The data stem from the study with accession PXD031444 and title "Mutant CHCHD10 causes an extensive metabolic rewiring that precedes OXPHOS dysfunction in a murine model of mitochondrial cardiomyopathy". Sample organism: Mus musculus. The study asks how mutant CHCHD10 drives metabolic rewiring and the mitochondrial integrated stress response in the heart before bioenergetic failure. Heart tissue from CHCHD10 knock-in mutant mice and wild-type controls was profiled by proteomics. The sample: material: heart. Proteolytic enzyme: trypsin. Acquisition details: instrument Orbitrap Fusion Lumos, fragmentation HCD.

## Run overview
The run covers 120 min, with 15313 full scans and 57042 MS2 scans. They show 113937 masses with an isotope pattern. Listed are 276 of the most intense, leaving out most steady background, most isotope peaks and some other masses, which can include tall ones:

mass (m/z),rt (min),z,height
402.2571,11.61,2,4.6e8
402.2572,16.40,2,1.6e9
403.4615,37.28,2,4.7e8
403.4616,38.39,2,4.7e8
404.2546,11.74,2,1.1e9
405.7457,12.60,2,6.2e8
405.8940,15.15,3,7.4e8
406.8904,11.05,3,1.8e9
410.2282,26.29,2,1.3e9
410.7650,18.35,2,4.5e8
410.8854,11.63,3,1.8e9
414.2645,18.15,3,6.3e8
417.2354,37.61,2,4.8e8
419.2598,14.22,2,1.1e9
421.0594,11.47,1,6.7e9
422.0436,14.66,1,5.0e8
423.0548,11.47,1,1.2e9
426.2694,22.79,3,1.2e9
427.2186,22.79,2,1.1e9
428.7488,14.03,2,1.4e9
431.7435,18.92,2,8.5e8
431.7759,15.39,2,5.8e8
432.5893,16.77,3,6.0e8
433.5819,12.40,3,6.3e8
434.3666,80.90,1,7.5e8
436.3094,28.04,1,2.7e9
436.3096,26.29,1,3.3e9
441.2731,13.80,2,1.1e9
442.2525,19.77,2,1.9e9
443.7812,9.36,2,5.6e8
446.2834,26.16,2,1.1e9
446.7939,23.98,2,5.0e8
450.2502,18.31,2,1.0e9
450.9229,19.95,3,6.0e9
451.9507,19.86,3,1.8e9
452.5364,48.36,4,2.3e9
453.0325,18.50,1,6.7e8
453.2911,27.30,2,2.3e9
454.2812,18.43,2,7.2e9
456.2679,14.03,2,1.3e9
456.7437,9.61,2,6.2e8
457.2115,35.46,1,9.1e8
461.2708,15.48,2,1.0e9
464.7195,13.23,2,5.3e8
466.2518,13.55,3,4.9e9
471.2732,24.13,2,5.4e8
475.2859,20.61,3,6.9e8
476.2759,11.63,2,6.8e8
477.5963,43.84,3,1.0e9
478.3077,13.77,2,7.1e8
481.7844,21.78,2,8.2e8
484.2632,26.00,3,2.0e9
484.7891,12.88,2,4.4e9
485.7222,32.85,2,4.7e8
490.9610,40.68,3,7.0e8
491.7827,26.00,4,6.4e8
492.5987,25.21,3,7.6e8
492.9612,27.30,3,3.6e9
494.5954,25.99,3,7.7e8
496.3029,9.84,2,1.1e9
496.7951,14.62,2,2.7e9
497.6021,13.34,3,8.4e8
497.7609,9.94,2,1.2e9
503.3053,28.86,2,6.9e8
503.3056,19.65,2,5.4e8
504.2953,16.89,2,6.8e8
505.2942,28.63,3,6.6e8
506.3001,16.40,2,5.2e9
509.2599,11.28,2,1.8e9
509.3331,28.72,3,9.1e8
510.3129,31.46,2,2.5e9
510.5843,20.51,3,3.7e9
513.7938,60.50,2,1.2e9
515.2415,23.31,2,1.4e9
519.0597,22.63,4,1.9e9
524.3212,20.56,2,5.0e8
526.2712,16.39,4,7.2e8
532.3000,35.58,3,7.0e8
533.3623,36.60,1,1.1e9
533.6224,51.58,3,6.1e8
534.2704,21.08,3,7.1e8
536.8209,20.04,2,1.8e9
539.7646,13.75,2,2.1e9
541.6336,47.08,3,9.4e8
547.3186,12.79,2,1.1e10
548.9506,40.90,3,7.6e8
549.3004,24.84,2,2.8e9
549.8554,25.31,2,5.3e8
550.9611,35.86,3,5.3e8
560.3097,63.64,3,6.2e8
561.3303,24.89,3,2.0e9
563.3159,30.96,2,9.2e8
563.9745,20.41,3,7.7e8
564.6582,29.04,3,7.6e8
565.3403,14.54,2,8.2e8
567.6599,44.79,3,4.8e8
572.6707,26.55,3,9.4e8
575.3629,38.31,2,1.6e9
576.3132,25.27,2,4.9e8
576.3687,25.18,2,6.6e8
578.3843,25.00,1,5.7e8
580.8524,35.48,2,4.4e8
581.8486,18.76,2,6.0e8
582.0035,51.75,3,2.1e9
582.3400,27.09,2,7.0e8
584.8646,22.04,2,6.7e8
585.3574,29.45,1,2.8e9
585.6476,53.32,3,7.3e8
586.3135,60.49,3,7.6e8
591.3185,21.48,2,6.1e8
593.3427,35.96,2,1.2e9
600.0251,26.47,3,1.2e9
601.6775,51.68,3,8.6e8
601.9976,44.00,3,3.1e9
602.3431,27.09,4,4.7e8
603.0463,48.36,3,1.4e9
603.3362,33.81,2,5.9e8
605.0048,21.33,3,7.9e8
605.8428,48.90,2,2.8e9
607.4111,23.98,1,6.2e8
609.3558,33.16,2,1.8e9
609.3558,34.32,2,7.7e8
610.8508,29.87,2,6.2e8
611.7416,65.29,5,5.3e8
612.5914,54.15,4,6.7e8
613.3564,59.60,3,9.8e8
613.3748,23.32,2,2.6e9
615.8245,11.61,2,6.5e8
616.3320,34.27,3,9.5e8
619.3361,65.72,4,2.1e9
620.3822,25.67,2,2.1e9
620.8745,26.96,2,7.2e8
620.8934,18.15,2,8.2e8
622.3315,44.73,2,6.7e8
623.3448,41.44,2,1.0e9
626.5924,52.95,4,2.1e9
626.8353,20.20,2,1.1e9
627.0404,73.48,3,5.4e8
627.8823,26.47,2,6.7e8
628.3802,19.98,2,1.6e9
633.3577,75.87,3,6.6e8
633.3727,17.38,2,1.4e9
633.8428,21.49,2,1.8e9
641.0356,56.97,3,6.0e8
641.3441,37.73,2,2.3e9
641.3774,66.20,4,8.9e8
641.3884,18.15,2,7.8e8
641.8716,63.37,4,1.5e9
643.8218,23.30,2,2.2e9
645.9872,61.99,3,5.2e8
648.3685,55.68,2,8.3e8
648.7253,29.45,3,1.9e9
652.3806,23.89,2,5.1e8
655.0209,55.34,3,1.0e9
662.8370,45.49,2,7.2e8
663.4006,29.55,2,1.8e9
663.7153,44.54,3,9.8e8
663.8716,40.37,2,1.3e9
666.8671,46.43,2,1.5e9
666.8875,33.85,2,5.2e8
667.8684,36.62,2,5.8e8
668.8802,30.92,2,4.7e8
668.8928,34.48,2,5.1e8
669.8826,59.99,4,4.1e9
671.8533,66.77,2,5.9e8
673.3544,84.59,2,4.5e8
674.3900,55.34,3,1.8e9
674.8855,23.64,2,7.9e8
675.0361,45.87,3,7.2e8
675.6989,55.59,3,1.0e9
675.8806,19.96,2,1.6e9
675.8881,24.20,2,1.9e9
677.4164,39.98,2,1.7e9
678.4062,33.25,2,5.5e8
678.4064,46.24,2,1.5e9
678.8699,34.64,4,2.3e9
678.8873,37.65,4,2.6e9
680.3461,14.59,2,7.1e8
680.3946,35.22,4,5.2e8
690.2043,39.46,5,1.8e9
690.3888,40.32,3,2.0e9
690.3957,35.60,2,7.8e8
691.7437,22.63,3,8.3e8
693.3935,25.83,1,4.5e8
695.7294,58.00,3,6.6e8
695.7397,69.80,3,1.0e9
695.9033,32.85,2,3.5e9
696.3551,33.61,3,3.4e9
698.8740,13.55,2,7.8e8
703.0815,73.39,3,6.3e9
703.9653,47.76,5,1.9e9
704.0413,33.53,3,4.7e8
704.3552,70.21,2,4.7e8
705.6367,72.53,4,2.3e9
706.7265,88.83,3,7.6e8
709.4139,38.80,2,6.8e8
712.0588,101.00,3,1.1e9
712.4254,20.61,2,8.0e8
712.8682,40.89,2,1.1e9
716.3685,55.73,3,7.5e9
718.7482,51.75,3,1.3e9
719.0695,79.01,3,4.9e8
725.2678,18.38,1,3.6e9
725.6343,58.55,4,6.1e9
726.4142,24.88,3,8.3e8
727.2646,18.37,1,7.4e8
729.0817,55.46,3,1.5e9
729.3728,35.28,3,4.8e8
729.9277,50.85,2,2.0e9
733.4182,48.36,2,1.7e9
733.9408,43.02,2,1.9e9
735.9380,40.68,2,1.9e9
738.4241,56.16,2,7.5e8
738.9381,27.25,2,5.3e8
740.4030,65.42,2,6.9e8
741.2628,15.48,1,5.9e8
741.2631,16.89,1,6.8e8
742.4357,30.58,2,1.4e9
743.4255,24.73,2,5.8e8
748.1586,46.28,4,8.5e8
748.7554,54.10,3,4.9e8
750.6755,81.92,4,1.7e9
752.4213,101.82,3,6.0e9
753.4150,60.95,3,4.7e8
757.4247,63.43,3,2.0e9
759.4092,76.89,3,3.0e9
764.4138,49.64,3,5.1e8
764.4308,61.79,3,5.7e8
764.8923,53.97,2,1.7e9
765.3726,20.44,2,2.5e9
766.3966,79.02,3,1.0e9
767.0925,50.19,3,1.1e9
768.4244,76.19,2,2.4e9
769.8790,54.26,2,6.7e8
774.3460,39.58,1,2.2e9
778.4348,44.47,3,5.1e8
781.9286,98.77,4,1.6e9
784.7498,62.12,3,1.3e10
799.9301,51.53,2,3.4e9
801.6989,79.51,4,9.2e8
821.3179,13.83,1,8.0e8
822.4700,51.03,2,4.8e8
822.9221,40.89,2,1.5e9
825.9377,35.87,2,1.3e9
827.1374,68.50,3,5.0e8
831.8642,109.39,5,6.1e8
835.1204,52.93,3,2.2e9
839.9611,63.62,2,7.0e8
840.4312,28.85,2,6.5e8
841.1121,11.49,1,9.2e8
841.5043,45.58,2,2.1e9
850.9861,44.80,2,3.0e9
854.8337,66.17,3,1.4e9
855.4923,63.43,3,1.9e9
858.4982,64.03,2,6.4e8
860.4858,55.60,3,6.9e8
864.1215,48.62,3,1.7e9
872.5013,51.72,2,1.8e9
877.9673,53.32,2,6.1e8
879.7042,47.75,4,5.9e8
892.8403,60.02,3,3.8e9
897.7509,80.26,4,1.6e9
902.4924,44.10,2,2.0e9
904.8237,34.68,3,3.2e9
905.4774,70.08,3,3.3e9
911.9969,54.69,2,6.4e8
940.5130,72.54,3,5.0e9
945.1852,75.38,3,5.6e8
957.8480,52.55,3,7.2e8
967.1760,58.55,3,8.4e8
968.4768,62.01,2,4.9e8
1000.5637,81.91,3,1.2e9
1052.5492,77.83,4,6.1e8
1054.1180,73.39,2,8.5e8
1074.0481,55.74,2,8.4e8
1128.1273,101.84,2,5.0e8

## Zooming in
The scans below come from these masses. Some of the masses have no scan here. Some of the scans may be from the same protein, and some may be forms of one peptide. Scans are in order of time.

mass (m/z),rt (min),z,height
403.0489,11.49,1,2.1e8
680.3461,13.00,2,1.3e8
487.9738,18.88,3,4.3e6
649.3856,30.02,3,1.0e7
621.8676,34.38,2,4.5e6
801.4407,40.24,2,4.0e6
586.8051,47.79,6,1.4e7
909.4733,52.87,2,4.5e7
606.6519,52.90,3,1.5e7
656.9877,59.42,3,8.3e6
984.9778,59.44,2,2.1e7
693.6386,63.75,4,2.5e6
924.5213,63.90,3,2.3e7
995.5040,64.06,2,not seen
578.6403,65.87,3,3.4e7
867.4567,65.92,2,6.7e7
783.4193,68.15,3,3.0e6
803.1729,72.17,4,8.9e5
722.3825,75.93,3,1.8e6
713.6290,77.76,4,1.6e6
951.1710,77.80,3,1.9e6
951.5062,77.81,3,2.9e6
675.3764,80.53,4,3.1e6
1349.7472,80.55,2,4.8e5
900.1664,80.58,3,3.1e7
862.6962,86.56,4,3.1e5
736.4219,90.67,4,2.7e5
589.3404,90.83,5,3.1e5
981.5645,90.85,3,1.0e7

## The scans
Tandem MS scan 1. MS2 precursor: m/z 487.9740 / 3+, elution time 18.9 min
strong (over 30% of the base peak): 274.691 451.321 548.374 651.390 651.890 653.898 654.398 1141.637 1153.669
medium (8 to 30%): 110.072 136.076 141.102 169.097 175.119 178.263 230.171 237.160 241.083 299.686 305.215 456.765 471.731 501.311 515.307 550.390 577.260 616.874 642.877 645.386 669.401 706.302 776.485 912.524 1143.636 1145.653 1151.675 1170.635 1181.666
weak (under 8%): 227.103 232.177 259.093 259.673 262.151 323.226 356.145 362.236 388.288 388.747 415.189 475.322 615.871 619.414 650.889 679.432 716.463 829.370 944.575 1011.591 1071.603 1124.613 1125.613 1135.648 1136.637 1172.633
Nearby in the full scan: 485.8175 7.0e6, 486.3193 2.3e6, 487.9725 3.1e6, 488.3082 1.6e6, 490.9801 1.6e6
Identified fragments: y(1) 451.321, y(2) 550.390, y(3) 679.432, y(4) 776.485, y(4)^2 388.747, y(6) 944.575, b(1) 362.236, b(2)^2 259.673, b(6) 912.524, b(6)^2 456.765, b(7) 1011.591, b(2)-NH3 501.311, b(3)-NH3^2 299.686, b(4)-NH3 669.401, cleaved tag 305.215
First choice: [TMTpro]-GRPAPEVK[TMTpro]
Est. probability: 0.99
From: Titin (Ttn, A2ASS6)

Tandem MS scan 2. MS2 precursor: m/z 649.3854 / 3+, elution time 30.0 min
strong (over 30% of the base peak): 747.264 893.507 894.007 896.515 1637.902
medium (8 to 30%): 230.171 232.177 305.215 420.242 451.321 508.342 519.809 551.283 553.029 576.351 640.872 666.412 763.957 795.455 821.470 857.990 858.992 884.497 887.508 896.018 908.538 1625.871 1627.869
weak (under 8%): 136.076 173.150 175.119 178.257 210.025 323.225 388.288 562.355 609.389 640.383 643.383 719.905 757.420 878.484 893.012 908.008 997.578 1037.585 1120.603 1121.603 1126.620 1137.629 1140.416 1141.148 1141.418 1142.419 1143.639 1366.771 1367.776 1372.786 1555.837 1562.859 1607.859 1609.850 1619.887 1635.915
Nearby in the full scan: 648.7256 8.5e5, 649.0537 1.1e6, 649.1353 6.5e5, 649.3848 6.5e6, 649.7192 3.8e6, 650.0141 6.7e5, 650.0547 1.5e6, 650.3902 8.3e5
Identified fragments: y(1) 451.321, y(2) 508.342, y(3) 609.389, y(4) 666.412, y(5) 795.455, y(6) 908.538, y(7) 1037.585, y(9)^2 763.957, b(1) 420.242, b(4)^2 519.809, b(5)^2 576.351, b(6)^2 640.872, b(8)^2 719.905, parent-H2O^3 643.383, cleaved tag 305.215
First choice: [TMTpro]-DGK[TMTpro]ELEGTGK[TMTpro]
Est. probability: 0.99
From: Titin (Ttn, A2ASS6)

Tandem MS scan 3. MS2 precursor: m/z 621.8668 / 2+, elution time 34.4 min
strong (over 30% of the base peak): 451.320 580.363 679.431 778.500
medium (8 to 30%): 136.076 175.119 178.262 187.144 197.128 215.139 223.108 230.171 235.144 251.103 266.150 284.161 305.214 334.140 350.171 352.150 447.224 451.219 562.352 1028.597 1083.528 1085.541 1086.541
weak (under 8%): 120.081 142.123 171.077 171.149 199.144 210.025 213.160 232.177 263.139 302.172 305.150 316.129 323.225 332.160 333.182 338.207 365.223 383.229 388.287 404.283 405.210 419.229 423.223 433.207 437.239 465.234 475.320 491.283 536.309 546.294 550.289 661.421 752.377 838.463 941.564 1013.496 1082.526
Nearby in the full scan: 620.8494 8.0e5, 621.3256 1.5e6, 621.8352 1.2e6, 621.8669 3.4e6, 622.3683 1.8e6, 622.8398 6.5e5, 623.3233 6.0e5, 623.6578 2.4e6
Identified fragments: y(1) 451.320, y(2) 580.363, y(3) 679.431, y(4) 778.500, y(5) 941.564, y(6) 1028.597, b(2) 215.139, b(3) 302.172, b(4) 465.234, y(2)-H2O 562.352, y(3)-H2O 661.421, b(2)-H2O 197.128, b(3)-H2O 284.161, b(4)-H2O 447.224, b(5)-H2O 546.294, a(2) 187.144, a(4) 437.239, internal VV-CO 171.149, internal VV 199.144, internal SY-CO 223.108, internal YV-CO 235.144, internal SY 251.103, internal YV 263.139, internal SYV-H2O 332.160, internal TSY-H2O 334.140, internal SYV 350.171, internal TSY 352.150, internal TSYV 451.219, Imm-Y 136.076, cleaved tag 305.214
First choice: ITSYVVEK[TMTpro]
Est. probability: 0.99
From: Titin (Ttn, A2ASS6)

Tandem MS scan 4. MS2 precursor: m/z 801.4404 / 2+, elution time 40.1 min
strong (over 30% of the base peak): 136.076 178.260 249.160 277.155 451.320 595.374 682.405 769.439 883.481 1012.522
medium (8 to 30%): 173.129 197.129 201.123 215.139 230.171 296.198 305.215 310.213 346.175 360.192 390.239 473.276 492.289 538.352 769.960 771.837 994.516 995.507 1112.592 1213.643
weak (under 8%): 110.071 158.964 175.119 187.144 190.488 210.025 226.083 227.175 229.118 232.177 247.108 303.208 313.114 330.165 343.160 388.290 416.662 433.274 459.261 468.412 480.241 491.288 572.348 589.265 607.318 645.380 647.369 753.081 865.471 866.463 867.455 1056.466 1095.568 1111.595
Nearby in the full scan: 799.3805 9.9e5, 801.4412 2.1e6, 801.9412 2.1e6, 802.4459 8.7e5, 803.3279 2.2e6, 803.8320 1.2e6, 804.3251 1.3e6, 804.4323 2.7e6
Identified fragments: y(1) 451.320, y(2) 538.352, y(3) 595.374, y(4) 682.405, y(5) 769.439, y(6) 883.481, y(7) 1012.522, y(8) 1111.595, b(2) 277.155, b(3) 390.239, b(4) 491.288, y(6)-H2O 865.471, y(7)-H2O 994.516, b(4)-H2O 473.276, b(5)-H2O 572.348, a(2) 249.160, internal TV-CO 173.129, internal LT-CO 187.144, internal LT-H2O 197.129, internal TV 201.123, internal LT 215.139, internal IL 227.175, internal VE 229.118, internal TVE 330.165, internal VEN 343.160, Imm-Y 136.076, cleaved tag 305.215, y(8) 13C 1112.592
First choice: YILTVENSSGSK[TMTpro]
Est. probability: 0.99
From: Titin (Ttn, A2ASS6)

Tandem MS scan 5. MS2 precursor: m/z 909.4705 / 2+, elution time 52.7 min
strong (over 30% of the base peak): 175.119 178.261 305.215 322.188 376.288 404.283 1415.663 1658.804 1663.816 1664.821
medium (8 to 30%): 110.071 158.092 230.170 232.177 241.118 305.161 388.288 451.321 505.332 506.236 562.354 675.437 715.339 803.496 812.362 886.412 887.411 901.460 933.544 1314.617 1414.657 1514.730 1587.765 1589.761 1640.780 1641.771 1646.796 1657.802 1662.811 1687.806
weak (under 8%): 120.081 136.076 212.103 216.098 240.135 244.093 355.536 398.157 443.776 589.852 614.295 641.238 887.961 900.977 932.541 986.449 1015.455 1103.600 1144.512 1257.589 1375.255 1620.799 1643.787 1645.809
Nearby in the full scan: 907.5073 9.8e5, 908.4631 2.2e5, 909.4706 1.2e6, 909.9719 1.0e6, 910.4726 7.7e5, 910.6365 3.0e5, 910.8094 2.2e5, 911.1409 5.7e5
Identified fragments: y(1) 175.119, y(2) 322.188, y(4) 614.295, y(5) 715.339, y(7) 886.412, y(8) 1015.455, y(12) 1414.657, b(1) 404.283, b(2) 505.332, b(3) 562.354, b(4) 675.437, b(5) 803.496, b(6) 932.541, b(8) 1103.600, y(1)-NH3 158.092, y(2)-NH3 305.161, y(6)-NH3 812.362, a(1) 376.288, Imm-F 120.081, Imm-Y 136.076, cleaved tag 305.215
First choice: [TMTpro]-VTGLQEGNTYEFR
Est. probability: 0.99
From: Titin (Ttn, A2ASS6)

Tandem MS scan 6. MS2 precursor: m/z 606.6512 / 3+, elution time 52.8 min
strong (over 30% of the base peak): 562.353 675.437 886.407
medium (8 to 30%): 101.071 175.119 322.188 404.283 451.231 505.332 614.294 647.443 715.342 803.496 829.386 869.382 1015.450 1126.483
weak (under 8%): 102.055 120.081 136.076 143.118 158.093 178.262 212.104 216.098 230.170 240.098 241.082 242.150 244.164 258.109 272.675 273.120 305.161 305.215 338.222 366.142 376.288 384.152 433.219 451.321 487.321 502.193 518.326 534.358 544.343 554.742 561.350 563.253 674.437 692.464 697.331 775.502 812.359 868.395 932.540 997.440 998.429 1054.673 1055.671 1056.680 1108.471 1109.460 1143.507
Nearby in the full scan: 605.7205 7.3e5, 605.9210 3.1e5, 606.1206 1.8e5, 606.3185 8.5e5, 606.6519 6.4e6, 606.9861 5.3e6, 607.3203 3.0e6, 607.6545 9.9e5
The same neutral mass as scan 5, at another charge and at about the same time. Shared peaks include scan 5's b(5), b(6), y(1), y(2), y(4), y(5), y(7) and y(8).
Identified fragments: y(1) 175.119, y(2) 322.188, y(3) 451.231, y(4) 614.294, y(5) 715.342, y(6) 829.386, y(7) 886.407, y(8) 1015.450, y(9) 1143.507, b(1) 404.283, b(2) 505.332, b(3) 562.353, b(4) 675.437, b(5) 803.496, b(6) 932.540, y(1)-NH3 158.093, y(2)-NH3 305.161, y(3)-H2O 433.219, y(5)-H2O 697.331, y(6)-NH3 812.359, y(7)-H2O 868.395, y(7)-NH3 869.382, y(8)-H2O 997.440, y(8)-NH3 998.429, y(9)-NH3 1126.483, y(9)-H2O^2 563.253, b(2)-H2O 487.321, b(3)-H2O 544.343, a(1) 376.288, a(3) 534.358, a(4) 647.443, a(5) 775.502, internal NT 216.098, internal QE-H2O 240.098, internal LQ 242.150, internal QE 258.109, internal GNT 273.120, Imm-Q 101.071, Imm-E 102.055, Imm-F 120.081, Imm-Y 136.076, cleaved tag 305.215
First choice: [TMTpro]-VTGLQEGNTYEFR
Est. probability: 0.99
From: Titin (Ttn, A2ASS6)

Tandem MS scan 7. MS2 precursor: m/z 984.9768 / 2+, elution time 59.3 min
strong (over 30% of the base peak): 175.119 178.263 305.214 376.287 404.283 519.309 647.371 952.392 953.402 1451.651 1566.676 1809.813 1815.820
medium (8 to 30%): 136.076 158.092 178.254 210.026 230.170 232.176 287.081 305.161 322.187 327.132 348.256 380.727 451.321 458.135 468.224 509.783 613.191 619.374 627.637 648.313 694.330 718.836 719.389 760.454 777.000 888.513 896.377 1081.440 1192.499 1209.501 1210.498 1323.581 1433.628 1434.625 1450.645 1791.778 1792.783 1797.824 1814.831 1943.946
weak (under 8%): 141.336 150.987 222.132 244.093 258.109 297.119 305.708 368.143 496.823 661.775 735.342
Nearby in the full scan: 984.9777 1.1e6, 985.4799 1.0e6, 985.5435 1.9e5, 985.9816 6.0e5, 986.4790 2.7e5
Identified fragments: y(1) 175.119, y(2) 322.187, y(4) 648.313, y(5) 735.342, y(7) 952.392, y(8) 1081.440, y(9) 1209.501, y(11) 1450.645, b(1) 404.283, b(2) 519.309, b(3) 647.371, b(4) 760.454, b(5) 888.513, y(1)-NH3 158.092, y(2)-NH3 305.161, y(3)-NH3 468.224, y(11)-NH3 1433.628, a(1) 376.287, a(3) 619.374, Imm-Y 136.076, cleaved tag 305.214, y(11)-NH3 13C 1434.625
First choice: [TMTpro]-VDQLQEGC[Carbamidomethyl]SYYFR
Est. probability: 0.99
From: Titin (Ttn, A2ASS6)

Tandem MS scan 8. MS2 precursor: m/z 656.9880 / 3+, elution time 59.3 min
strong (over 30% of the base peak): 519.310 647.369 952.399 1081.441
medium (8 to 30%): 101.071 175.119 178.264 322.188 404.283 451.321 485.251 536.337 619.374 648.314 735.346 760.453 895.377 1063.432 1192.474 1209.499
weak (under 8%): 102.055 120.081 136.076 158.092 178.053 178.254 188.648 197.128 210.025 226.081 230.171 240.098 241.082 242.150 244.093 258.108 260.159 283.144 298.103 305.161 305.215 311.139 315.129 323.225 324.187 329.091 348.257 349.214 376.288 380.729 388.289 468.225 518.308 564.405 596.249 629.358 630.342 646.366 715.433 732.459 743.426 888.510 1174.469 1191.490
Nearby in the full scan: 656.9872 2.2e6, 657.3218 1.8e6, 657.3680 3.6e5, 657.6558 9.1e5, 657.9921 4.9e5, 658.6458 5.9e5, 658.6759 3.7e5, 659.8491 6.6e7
Same neutral mass as scan 7, in a different charge state and at about the same time. The peaks in common include scan 7's b(5), y(1), y(2), y(4), y(5), y(7), y(8) and y(9).
Identified fragments: y(1) 175.119, y(2) 322.188, y(3) 485.251, y(4) 648.314, y(5) 735.346, y(6) 895.377, y(7) 952.399, y(8) 1081.441, y(9) 1209.499, b(1) 404.283, b(2) 519.310, b(3) 647.369, b(4) 760.453, b(5) 888.510, y(1)-NH3 158.092, y(2)-NH3 305.161, y(3)-NH3 468.225, y(8)-H2O 1063.432, y(9)-H2O 1191.490, y(9)-NH3 1192.474, y(9)-H2O^2 596.249, b(3)-H2O 629.358, b(3)-NH3 630.342, b(4)-NH3 743.426, a(1) 376.288, a(3) 619.374, a(4) 732.459, internal QE-H2O 240.098, internal QL 242.150, internal DQ 244.093, internal QE 258.108, internal YF-CO 283.144, internal YF 311.139, internal QEG 315.129, Imm-Q 101.071, Imm-E 102.055, Imm-F 120.081, Imm-Y 136.076, cleaved tag 305.215
First choice: [TMTpro]-VDQLQEGC[Carbamidomethyl]SYYFR
Est. probability: 0.99
From: Titin (Ttn, A2ASS6)

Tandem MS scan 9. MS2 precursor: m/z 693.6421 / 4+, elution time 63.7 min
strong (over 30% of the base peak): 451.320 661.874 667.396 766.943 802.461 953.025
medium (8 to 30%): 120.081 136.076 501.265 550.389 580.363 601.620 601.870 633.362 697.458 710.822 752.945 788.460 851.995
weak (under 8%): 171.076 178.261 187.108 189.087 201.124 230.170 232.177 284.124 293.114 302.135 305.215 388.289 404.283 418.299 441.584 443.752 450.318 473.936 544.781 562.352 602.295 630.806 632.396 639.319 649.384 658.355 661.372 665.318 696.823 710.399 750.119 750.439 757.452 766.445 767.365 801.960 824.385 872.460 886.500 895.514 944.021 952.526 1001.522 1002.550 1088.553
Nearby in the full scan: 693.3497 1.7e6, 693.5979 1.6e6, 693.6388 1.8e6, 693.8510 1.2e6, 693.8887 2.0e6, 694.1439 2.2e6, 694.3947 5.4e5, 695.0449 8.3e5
Identified fragments: y(1) 451.320, y(2) 580.363, y(3) 667.396, b(1) 404.283, b(3) 632.396, b(9)^2 633.362, b(10)^2 661.874, b(11)^2 710.399, b(12)^2 766.943, b(13)^2 802.461, b(14)^2 851.995, b(15)^2 895.514, b(16)^2 953.025, y(2)-H2O 562.352, y(3)-H2O 649.384, y(4)-H2O 750.439, b(15)-H2O^2 886.500, internal TS-H2O 171.076, internal VS 187.108, internal TS 189.087, internal VT 201.124, internal PEG 284.124, internal VSD 302.135, cleaved tag 305.215
First choice: [TMTpro]-VLDRPGPPEGPLAVSDVTSEK[TMTpro]
Est. probability: 0.99
From: Titin (Ttn, A2ASS6)

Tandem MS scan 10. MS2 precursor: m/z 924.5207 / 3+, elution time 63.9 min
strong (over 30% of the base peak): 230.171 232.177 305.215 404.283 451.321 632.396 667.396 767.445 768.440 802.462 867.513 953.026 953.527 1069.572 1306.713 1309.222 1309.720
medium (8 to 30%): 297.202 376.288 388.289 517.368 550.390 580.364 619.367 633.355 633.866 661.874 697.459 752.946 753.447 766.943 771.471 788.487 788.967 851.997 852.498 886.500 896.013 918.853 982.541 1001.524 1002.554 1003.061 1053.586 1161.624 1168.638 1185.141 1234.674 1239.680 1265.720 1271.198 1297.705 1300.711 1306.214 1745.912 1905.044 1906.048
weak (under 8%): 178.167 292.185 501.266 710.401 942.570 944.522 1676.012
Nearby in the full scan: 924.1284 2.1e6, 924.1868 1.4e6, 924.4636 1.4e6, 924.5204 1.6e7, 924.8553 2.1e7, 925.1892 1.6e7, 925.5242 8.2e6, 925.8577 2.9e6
The same neutral mass as scan 9, at another charge and at about the same time. The peaks in common include that scan's b(11)^2, b(12)^2, b(13)^2, b(14)^2, b(16)^2, y(1), y(2) and y(3).
Identified fragments: y(1) 451.321, y(2) 580.364, y(3) 667.396, y(4) 768.440, y(5) 867.513, y(6) 982.541, y(7) 1069.572, y(8) 1168.638, y(9) 1239.680, b(1) 404.283, b(2) 517.368, b(3) 632.396, b(6) 942.570, b(9) 1265.720, b(10)^2 661.874, b(11)^2 710.401, b(12)^2 766.943, b(13)^2 802.462, b(14)^2 851.997, b(16) 1905.044, b(16)^2 953.026, b(17)^2 1002.554, b(4)-NH3 771.471, b(15)-H2O^2 886.500, a(1) 376.288, parent-NH3^3 918.853, cleaved tag 305.215, b(12)^2 13C 767.445, b(14)^2 13C 852.498, b(16)^2 13C 953.527, b(17)^2 13C 1003.061, b(16) 13C 1906.048
First choice: [TMTpro]-VLDRPGPPEGPLAVSDVTSEK[TMTpro]
Est. probability: 0.99
From: Titin (Ttn, A2ASS6)

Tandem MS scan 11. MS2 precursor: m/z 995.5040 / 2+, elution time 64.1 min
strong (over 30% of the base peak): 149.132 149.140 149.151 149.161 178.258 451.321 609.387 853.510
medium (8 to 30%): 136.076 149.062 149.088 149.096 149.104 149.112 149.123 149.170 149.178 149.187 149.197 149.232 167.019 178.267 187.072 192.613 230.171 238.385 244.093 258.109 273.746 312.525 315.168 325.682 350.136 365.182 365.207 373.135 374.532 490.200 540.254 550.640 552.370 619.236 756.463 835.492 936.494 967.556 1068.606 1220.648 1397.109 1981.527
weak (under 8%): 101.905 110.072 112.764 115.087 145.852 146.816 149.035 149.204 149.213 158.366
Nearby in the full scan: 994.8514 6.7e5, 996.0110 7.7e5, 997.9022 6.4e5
Identified fragments: y(1) 451.321, y(2) 552.370, y(3) 609.387, y(4) 756.463, y(5) 853.510, y(6) 967.556, y(7) 1068.606, b(2) 187.072, b(3) 244.093, b(4) 373.135, y(5)-H2O 835.492, b(6)-H2O 619.236, internal AGE 258.109, internal GEY 350.136, Imm-Y 136.076
First choice: DAGEYTITATNPFGTK[TMTpro]
Est. probability: 0.90
From: Titin (Ttn, A2ASS6)

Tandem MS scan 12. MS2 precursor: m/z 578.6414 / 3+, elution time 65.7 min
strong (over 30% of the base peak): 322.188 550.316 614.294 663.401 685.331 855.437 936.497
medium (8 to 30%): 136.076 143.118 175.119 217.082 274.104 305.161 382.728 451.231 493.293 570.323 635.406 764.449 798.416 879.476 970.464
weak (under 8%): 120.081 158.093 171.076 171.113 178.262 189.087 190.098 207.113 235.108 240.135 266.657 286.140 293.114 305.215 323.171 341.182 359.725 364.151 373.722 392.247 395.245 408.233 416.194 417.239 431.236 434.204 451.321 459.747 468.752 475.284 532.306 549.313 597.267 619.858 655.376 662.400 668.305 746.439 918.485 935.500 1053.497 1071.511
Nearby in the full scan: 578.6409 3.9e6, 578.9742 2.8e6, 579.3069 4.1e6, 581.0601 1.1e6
Identified fragments: y(1) 175.119, y(2) 322.188, y(3) 451.231, y(4) 614.294, y(5) 685.331, y(6) 798.416, y(7) 855.437, y(8) 970.464, y(9) 1071.511, b(1) 392.247, b(2) 493.293, b(3) 550.316, b(4) 663.401, b(5) 764.449, b(6) 879.476, b(7) 936.497, y(1)-NH3 158.093, y(2)-NH3 305.161, y(3)-NH3 434.204, y(4)-NH3 597.267, y(5)-NH3 668.305, y(9)-H2O 1053.497, b(2)-H2O 475.284, b(3)-H2O 532.306, b(5)-H2O 746.439, b(7)-H2O 918.485, a(4) 635.406, internal GL-CO 143.118, internal GL 171.113, internal TD-CO 189.087, internal AY-CO 207.113, internal TD 217.082, internal AY 235.108, internal TDG 274.104, internal DGI 286.140, internal YE 293.114, internal AYE 364.151, Imm-F 120.081, Imm-Y 136.076, cleaved tag 305.215
First choice: [TMTpro]-STGLTDGIAYEFR
Est. probability: 0.99
From: Titin (Ttn, A2ASS6)

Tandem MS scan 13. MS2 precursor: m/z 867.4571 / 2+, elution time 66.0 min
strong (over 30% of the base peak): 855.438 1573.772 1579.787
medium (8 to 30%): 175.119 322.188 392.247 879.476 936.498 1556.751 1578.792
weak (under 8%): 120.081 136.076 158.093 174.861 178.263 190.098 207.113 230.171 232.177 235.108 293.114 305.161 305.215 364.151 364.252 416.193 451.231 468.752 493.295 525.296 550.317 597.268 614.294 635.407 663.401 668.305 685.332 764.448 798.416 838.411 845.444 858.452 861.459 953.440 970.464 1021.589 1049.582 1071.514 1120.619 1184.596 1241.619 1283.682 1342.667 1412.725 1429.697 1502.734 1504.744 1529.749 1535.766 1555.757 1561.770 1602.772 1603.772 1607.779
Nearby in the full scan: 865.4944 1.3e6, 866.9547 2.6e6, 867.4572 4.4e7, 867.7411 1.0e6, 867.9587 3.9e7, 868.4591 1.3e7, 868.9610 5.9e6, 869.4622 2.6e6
The same neutral mass as scan 12, in a different charge state and at about the same time. Shared peaks include that scan's y(2), y(3), y(4), y(5), y(6), y(7), y(8) and y(9).
Identified fragments: y(1) 175.119, y(2) 322.188, y(3) 451.231, y(4) 614.294, y(5) 685.332, y(6) 798.416, y(7) 855.438, y(8) 970.464, y(9) 1071.514, y(10) 1184.596, y(11) 1241.619, y(12) 1342.667, b(1) 392.247, b(2) 493.295, b(3) 550.317, b(4) 663.401, b(5) 764.448, b(6) 879.476, b(7) 936.498, b(8) 1049.582, b(9) 1120.619, b(10) 1283.682, b(11) 1412.725, y(1)-NH3 158.093, y(2)-NH3 305.161, y(4)-NH3 597.268, y(5)-NH3 668.305, y(7)-NH3 838.411, y(8)-NH3 953.440, b(6)-H2O 861.459, a(1) 364.252, a(4) 635.407, a(8) 1021.589, parent-H2O^2 858.452, internal AY-CO 207.113, internal AY 235.108, internal YE 293.114, internal AYE 364.151, Imm-F 120.081, Imm-Y 136.076, cleaved tag 305.215
First choice: [TMTpro]-STGLTDGIAYEFR
Est. probability: 0.99
From: Titin (Ttn, A2ASS6)

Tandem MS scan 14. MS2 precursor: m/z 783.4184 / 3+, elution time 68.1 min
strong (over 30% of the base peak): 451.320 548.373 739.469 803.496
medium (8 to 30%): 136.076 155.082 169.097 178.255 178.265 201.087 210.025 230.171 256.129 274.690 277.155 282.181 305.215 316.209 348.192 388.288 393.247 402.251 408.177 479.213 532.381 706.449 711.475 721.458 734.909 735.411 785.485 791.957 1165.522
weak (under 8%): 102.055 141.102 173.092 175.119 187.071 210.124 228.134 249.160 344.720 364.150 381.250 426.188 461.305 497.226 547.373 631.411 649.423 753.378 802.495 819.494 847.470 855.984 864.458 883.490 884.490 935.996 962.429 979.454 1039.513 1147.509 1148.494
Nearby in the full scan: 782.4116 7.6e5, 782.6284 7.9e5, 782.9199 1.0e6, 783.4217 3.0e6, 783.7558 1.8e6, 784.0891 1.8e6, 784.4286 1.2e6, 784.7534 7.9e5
Identified fragments: y(1) 451.320, y(2) 548.373, y(2)^2 274.690, y(3) 649.423, y(4) 706.449, y(5) 803.496, y(5)^2 402.251, b(2) 277.155, b(3) 348.192, b(9) 979.454, b(11) 1165.522, y(3)-H2O 631.411, y(3)-H2O^2 316.209, y(4)-H2O^2 344.720, y(5)-H2O 785.485, y(5)-H2O^2 393.247, b(9)-NH3 962.429, b(11)-H2O 1147.509, b(11)-NH3 1148.494, a(2) 249.160, internal PA-CO 141.102, internal PG 155.082, internal PA 169.097, internal EG 187.071, internal GLG 228.134, internal PGT 256.129, internal PAL 282.181, internal PALV 381.250, Imm-E 102.055, Imm-Y 136.076, cleaved tag 305.215
First choice: IYAMNSEGLGEPALVPGTPK[TMTpro]
Est. probability: 0.90
From: Titin (Ttn, A2ASS6)

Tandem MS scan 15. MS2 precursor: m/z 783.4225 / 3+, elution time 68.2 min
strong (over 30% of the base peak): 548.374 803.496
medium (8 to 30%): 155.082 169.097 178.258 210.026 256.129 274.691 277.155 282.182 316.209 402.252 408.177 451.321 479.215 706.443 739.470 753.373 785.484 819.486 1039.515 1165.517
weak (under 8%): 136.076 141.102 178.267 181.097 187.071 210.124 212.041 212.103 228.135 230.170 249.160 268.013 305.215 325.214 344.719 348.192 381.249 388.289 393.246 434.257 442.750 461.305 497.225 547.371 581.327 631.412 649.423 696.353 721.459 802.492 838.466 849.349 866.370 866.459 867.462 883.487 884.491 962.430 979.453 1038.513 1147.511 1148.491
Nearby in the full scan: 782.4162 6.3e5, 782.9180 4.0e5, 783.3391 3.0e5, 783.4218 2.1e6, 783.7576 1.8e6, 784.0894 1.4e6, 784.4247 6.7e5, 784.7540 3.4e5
Same precursor as scan 14 and at about the same time. Recurring here: that scan's b(11), y(1), y(2), y(2)^2, y(3), y(4), y(5) and y(5)^2.
Identified fragments: y(1) 451.321, y(2) 548.374, y(2)^2 274.691, y(3) 649.423, y(3)^2 325.214, y(4) 706.443, y(5) 803.496, y(5)^2 402.252, b(2) 277.155, b(3) 348.192, b(8) 866.370, b(9) 979.453, b(11) 1165.517, y(3)-H2O 631.412, y(3)-H2O^2 316.209, y(4)-H2O^2 344.719, y(5)-H2O 785.484, y(5)-H2O^2 393.246, b(8)-NH3 849.349, b(9)-NH3 962.430, b(11)-H2O 1147.511, b(11)-NH3 1148.491, a(2) 249.160, internal PA-CO 141.102, internal PG 155.082, internal PA 169.097, internal EG 187.071, internal GLG 228.135, internal PGT 256.129, internal PAL 282.182, internal PALV 381.249, Imm-Y 136.076, cleaved tag 305.215
First choice: IYAMNSEGLGEPALVPGTPK[TMTpro]
Est. probability: 0.99
From: Titin (Ttn, A2ASS6)

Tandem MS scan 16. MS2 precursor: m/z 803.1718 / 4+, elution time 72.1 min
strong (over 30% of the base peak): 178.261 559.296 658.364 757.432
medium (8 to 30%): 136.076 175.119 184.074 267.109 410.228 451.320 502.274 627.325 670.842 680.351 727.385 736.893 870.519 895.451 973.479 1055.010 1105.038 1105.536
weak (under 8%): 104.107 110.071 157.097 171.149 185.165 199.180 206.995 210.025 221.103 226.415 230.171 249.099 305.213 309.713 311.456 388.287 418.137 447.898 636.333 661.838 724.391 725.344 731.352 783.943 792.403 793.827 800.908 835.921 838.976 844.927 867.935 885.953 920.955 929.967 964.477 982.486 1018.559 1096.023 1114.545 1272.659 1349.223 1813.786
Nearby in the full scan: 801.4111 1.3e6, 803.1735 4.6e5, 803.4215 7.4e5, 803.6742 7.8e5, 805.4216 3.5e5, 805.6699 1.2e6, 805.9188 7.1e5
Identified fragments: y(1) 175.119, y(4) 502.274, y(5) 559.296, y(6) 658.364, y(7) 757.432, y(8) 870.519, b(2) 267.109, b(9)^2 636.333, b(12)^2 800.908, b(2)-H2O 249.099, b(9)-H2O^2 627.325, b(10)-H2O^2 670.842, b(11)-H2O^2 727.385, b(12)-NH3^2 792.403, b(13)-NH3^2 835.921, b(14)-H2O^2 885.953, b(16)-NH3^2 973.479, b(17)-NH3^2 1055.010, b(18)-H2O^2 1105.038, b(18)-NH3^2 1105.536, internal VG 157.097, Imm-H 110.071, Imm-Y 136.076, cleaved tag 305.213
First choice: EHGESLDK[TMTpro]ASIESTSSYTLLVVGNVNR
Est. probability: 0.90
From: Titin (Ttn, A2ASS6)

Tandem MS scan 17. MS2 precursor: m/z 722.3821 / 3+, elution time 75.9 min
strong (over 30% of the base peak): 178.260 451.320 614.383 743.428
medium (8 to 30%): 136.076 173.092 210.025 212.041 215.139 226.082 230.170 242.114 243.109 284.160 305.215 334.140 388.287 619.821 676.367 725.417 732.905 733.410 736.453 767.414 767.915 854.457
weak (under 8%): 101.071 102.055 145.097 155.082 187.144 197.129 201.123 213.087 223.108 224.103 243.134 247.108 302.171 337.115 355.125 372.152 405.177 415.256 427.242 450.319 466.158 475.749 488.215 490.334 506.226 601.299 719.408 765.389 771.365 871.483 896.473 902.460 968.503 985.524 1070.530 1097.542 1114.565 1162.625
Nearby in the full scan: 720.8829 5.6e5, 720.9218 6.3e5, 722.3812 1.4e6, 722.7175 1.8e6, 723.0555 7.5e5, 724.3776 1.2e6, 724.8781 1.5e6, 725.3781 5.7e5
Identified fragments: y(1) 451.320, y(2) 614.383, y(3) 743.428, y(4) 871.483, y(5) 985.524, y(6) 1114.565, b(2) 173.092, y(3)-H2O 725.417, y(4)-NH3 854.457, y(4)-H2O^2 427.242, y(5)-NH3 968.503, y(6)-NH3 1097.542, b(2)-H2O 155.082, b(3)-H2O 242.114, b(4)-H2O 405.177, b(5)-H2O 506.226, a(2) 145.097, internal TI-CO 187.144, internal TI-H2O 197.129, internal SL 201.123, internal TI 215.139, internal NQ 243.109, internal IE 243.134, internal ITS-H2O 284.160, internal ITS 302.171, internal ENQ 372.152, internal ITSL 415.256, Imm-Q 101.071, Imm-E 102.055, Imm-Y 136.076, cleaved tag 305.215
First choice: ATSYTITSLIENQEYK[TMTpro]
Est. probability: 0.90
From: Titin (Ttn, A2ASS6)

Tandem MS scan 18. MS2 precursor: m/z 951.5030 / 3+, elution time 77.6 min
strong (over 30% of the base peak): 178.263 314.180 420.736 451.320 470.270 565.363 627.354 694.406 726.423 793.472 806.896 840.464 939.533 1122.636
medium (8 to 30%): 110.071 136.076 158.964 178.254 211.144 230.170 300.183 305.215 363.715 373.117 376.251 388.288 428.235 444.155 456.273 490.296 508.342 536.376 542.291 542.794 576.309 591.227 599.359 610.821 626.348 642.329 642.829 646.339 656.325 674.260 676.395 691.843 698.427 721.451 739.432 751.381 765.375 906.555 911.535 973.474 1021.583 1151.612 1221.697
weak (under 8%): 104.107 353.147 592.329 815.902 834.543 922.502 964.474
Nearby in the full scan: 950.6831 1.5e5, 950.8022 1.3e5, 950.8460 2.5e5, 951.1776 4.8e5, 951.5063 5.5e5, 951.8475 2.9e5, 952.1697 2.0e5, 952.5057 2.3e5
Identified fragments: y(1) 451.320, y(2) 508.342, y(3) 565.363, y(4) 694.406, y(5) 793.472, y(6) 906.555, y(7) 1021.583, y(8) 1122.636, y(9) 1221.697, b(1) 376.251, b(2) 490.296, b(3) 627.354, b(3)^2 314.180, b(4) 726.423, b(4)^2 363.715, b(5) 840.464, b(5)^2 420.736, b(6) 939.533, b(6)^2 470.270, b(8) 1151.612, b(8)^2 576.309, b(9)^2 656.325, b(10)^2 691.843, b(11)^2 765.375, b(12)^2 815.902, b(15)^2 973.474, y(4)-H2O 676.395, b(6)-NH3 922.502, b(12)-H2O^2 806.896, b(15)-H2O^2 964.474, a(3) 599.359, a(4) 698.427, a(6) 911.535, internal PDC[Carbamidomethyl] 373.117, internal PDC[Carbamidomethyl]A 444.155, internal PDC[Carbamidomethyl]AF 591.227, Imm-H 110.071, cleaved tag 305.215
First choice: [TMTpro]-ANHVNVPDC[Carbamidomethyl]AFTVTDLVEGGK[TMTpro] isolated at M+1
Est. probability: 0.99
From: Titin (Ttn, A2ASS6)

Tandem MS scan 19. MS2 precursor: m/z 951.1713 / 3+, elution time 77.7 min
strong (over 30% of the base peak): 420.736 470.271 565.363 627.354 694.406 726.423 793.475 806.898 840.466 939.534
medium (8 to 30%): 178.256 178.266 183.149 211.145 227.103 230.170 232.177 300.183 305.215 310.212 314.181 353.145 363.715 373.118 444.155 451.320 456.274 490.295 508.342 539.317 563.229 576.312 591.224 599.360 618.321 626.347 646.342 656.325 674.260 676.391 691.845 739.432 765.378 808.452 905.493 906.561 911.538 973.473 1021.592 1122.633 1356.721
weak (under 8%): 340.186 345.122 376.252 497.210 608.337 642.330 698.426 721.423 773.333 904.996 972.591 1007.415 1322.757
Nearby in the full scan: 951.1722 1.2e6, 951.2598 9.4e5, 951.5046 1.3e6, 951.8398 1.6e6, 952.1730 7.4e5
Identified fragments: y(1) 451.320, y(2) 508.342, y(3) 565.363, y(4) 694.406, y(5) 793.475, y(6) 906.561, y(7) 1021.592, y(8) 1122.633, y(10) 1322.757, b(1) 376.252, b(2) 490.295, b(3) 627.354, b(3)^2 314.181, b(4) 726.423, b(4)^2 363.715, b(5) 840.466, b(5)^2 420.736, b(6) 939.534, b(6)^2 470.271, b(8)^2 576.312, b(9)^2 656.325, b(10)^2 691.845, b(11)^2 765.378, b(15)^2 973.473, y(4)-H2O 676.391, b(12)-H2O^2 806.898, a(3) 599.360, a(4) 698.426, a(6) 911.538, internal PDC[Carbamidomethyl] 373.118, internal PDC[Carbamidomethyl]A 444.155, internal PDC[Carbamidomethyl]AF 591.224, cleaved tag 305.215
First choice: [TMTpro]-ANHVNVPDC[Carbamidomethyl]AFTVTDLVEGGK[TMTpro]
Est. probability: 0.99
From: Titin (Ttn, A2ASS6)

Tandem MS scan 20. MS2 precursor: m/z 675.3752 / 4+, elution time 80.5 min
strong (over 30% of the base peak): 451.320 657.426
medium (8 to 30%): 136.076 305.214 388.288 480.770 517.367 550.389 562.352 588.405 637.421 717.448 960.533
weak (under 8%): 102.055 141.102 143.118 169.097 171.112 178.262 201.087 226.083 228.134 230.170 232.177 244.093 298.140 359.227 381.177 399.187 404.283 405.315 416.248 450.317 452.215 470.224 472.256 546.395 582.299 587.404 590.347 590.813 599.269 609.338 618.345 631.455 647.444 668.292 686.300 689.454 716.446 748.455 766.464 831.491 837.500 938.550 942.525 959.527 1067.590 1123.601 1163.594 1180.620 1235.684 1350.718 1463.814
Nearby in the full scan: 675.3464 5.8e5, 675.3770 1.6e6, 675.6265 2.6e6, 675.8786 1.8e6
Identified fragments: y(1) 451.320, y(2) 550.389, y(3) 637.421, y(4) 766.464, y(5) 837.500, y(6) 938.550, y(7) 1067.590, y(9) 1235.684, y(9)^2 618.345, b(1) 404.283, b(2) 517.367, b(3) 588.405, b(4) 717.448, b(5) 831.491, b(6) 960.533, b(7) 1123.601, b(8) 1180.620, b(10) 1350.718, b(11) 1463.814, y(4)-H2O 748.455, y(9)-H2O^2 609.338, b(6)-H2O 942.525, b(8)-NH3 1163.594, a(4) 689.454, internal PA-CO 141.102, internal GI-CO 143.118, internal PA 169.097, internal GI 171.112, internal AE 201.087, internal EN-H2O 226.083, internal GIG 228.134, internal EN 244.093, internal PAE 298.140, internal PAET 399.187, internal PAETA 470.224, internal PAETAE 599.269, Imm-E 102.055, Imm-Y 136.076, cleaved tag 305.214
First choice: [TMTpro]-VLAENEYGIGLPAETAESVK[TMTpro]
Est. probability: 0.99
From: Titin (Ttn, A2ASS6)

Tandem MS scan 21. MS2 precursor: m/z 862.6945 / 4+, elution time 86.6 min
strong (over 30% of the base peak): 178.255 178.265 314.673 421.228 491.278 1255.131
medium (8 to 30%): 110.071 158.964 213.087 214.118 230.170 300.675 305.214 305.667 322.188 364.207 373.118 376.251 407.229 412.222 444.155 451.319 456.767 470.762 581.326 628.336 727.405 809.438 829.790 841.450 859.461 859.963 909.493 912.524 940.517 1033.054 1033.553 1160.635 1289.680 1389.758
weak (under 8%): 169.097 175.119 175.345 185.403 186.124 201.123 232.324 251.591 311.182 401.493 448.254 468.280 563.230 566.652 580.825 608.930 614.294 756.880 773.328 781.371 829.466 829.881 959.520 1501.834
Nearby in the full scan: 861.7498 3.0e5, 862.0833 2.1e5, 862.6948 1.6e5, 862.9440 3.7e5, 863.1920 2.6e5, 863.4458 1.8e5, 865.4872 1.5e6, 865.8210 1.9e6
Identified fragments: y(1) 175.119, y(2) 322.188, y(4) 614.294, y(7) 1160.635, y(7)^2 580.825, y(8) 1289.680, y(10) 1501.834, y(12)^2 859.461, y(14)^2 959.520, y(15)^2 1033.054, b(1) 376.251, b(2) 491.278, b(3) 628.336, b(3)^2 314.673, b(4) 727.405, b(4)^2 364.207, b(5) 841.450, b(5)^2 421.228, b(6) 940.517, b(6)^2 470.762, b(3)-H2O^2 305.667, b(5)-H2O^2 412.222, a(6) 912.524, internal VN-CO 186.124, internal TV 201.123, internal PD 213.087, internal VN 214.118, internal PDC[Carbamidomethyl] 373.118, internal PDC[Carbamidomethyl]A 444.155, Imm-H 110.071, cleaved tag 305.214, y(7)^2 13C 581.326, y(12)^2 13C 859.963, y(15)^2 13C 1033.553
First choice: [TMTpro]-AN[Deamidated]HVNVPDC[Carbamidomethyl]AFTVTDLVEGGK[TMTpro]YEFR
Est. probability: 0.99
From: Titin (Ttn, A2ASS6)

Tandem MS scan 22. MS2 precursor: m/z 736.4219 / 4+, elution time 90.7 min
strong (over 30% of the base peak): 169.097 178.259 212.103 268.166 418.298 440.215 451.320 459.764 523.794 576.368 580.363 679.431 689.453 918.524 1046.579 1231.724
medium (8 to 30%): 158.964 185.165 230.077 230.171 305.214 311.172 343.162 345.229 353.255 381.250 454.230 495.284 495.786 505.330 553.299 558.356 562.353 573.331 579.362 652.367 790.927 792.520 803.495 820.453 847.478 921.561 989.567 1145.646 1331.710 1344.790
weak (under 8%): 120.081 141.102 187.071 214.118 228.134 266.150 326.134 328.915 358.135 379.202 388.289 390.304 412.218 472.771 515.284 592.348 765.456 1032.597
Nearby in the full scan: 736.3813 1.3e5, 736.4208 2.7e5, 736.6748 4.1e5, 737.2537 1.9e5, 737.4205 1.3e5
Identified fragments: y(1) 451.320, y(2) 580.363, y(3) 679.431, y(4) 792.520, y(5) 921.561, y(8) 1231.724, b(1) 418.298, b(2) 505.330, b(3) 576.368, b(4) 689.453, b(5) 803.495, b(6) 918.524, b(7) 989.567, b(8) 1046.579, b(9) 1145.646, b(11) 1331.710, y(2)-H2O 562.353, b(3)-H2O 558.356, a(1) 390.304, internal PA-CO 141.102, internal PA 169.097, internal DA 187.071, internal PN 212.103, internal NV 214.118, internal IN 228.134, internal ND 230.077, internal PAV 268.166, internal PNV 311.172, internal IND 343.162, internal NDAG 358.135, internal PAVI 381.250, internal PNVE 440.215, internal PNVEI 553.299, internal PAVIPN 592.348, internal PNVEIV 652.367, cleaved tag 305.214
First choice: [TMTpro]-ISAINDAGVGEPAVIPNVEIVEK[TMTpro]
Est. probability: 0.99
From: Titin (Ttn, A2ASS6)

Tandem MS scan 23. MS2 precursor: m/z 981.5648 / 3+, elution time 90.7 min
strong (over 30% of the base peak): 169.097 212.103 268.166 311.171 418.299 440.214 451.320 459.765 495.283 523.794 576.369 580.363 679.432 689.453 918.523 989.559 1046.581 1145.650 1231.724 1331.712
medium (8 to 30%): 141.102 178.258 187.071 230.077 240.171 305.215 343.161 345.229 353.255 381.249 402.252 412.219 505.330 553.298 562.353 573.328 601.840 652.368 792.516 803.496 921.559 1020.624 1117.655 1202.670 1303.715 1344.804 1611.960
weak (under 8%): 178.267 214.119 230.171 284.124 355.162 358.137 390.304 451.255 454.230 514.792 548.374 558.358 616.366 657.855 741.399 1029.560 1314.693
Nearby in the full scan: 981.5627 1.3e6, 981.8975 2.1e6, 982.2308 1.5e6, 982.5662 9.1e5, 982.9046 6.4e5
Same neutral mass as scan 22, in a different charge state and at about the same time. Recurring here: that scan's b(9), b(11), y(1), y(2), y(3), y(4), y(5) and y(8).
Identified fragments: y(1) 451.320, y(2) 580.363, y(3) 679.432, y(4) 792.516, y(5) 921.559, y(6) 1020.624, y(8) 1231.724, y(8)^2 616.366, y(9) 1344.804, y(12) 1611.960, b(1) 418.299, b(2) 505.330, b(3) 576.369, b(4) 689.453, b(5) 803.496, b(6) 918.523, b(7) 989.559, b(8) 1046.581, b(9) 1145.650, b(10) 1202.670, b(11) 1331.712, y(2)-H2O 562.353, b(3)-H2O 558.358, b(8)-NH3 1029.560, b(11)-NH3 1314.693, a(1) 390.304, a(3) 548.374, a(9) 1117.655, a(11) 1303.715, internal PA-CO 141.102, internal PA 169.097, internal DA 187.071, internal PN 212.103, internal NV 214.119, internal ND 230.077, internal PAV 268.166, internal GEP 284.124, internal PNV 311.171, internal IND 343.161, internal GEPA 355.162, internal NDAG 358.137, internal PAVI 381.249, internal PNVE 440.214, internal PNVEI 553.298, internal PNVEIV 652.368, cleaved tag 305.215
First choice: [TMTpro]-ISAINDAGVGEPAVIPNVEIVEK[TMTpro]
Est. probability: 0.99
From: Titin (Ttn, A2ASS6)

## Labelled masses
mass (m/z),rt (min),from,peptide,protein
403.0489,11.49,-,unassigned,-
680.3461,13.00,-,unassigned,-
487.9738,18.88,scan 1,[TMTpro]-GRPAPEVK[TMTpro],Ttn
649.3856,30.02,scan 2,[TMTpro]-DGK[TMTpro]ELEGTGK[TMTpro],Ttn
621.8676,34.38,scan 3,ITSYVVEK[TMTpro],Ttn
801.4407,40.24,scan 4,YILTVENSSGSK[TMTpro],Ttn
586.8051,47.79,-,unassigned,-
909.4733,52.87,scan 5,[TMTpro]-VTGLQEGNTYEFR,Ttn
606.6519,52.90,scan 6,[TMTpro]-VTGLQEGNTYEFR,Ttn
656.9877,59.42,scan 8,[TMTpro]-VDQLQEGC[Carbamidomethyl]SYYFR,Ttn
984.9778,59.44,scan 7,[TMTpro]-VDQLQEGC[Carbamidomethyl]SYYFR,Ttn
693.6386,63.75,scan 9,[TMTpro]-VLDRPGPPEGPLAVSDVTSEK[TMTpro],Ttn
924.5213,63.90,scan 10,[TMTpro]-VLDRPGPPEGPLAVSDVTSEK[TMTpro],Ttn
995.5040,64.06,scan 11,DAGEYTITATNPFGTK[TMTpro],Ttn
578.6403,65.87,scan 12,[TMTpro]-STGLTDGIAYEFR,Ttn
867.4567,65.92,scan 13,[TMTpro]-STGLTDGIAYEFR,Ttn
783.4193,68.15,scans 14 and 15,IYAMNSEGLGEPALVPGTPK[TMTpro],Ttn
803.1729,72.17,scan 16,EHGESLDK[TMTpro]ASIESTSSYTLLVVGNVNR,Ttn
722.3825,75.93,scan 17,ATSYTITSLIENQEYK[TMTpro],Ttn
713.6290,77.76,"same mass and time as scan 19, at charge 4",[TMTpro]-ANHVNVPDC[Carbamidomethyl]AFTVTDLVEGGK[TMTpro],Ttn
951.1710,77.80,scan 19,[TMTpro]-ANHVNVPDC[Carbamidomethyl]AFTVTDLVEGGK[TMTpro],Ttn
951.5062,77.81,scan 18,[TMTpro]-ANHVNVPDC[Carbamidomethyl]AFTVTDLVEGGK[TMTpro] isolated at M+1,Ttn
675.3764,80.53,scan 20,[TMTpro]-VLAENEYGIGLPAETAESVK[TMTpro],Ttn
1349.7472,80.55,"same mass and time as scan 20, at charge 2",[TMTpro]-VLAENEYGIGLPAETAESVK[TMTpro],Ttn
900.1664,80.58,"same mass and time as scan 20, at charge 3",[TMTpro]-VLAENEYGIGLPAETAESVK[TMTpro],Ttn
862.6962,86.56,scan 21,[TMTpro]-AN[Deamidated]HVNVPDC[Carbamidomethyl]AFTVTDLVEGGK[TMTpro]YEFR,Ttn
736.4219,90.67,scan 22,[TMTpro]-ISAINDAGVGEPAVIPNVEIVEK[TMTpro],Ttn
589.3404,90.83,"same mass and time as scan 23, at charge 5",[TMTpro]-ISAINDAGVGEPAVIPNVEIVEK[TMTpro],Ttn
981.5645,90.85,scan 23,[TMTpro]-ISAINDAGVGEPAVIPNVEIVEK[TMTpro],Ttn

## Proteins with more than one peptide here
- Scans 1, 2, 3, 4, 5, 6, 7, 8, 9, 10, 11, 12, 13, 14, 15, 16, 17, 18, 19, 20, 21, 22 and 23: 16 peptides of Titin (Ttn, A2ASS6). These scans cover residues 22112-22136, 22235-22250, 22422-22434, 22537-22559, 23109-23121, 23177-23184, 23287-23296, 23340-23360, 23602-23617, 23620-23639, 23675-23682, 23686-23712, 23718-23729 and 23801-23833 of its 35213 residues.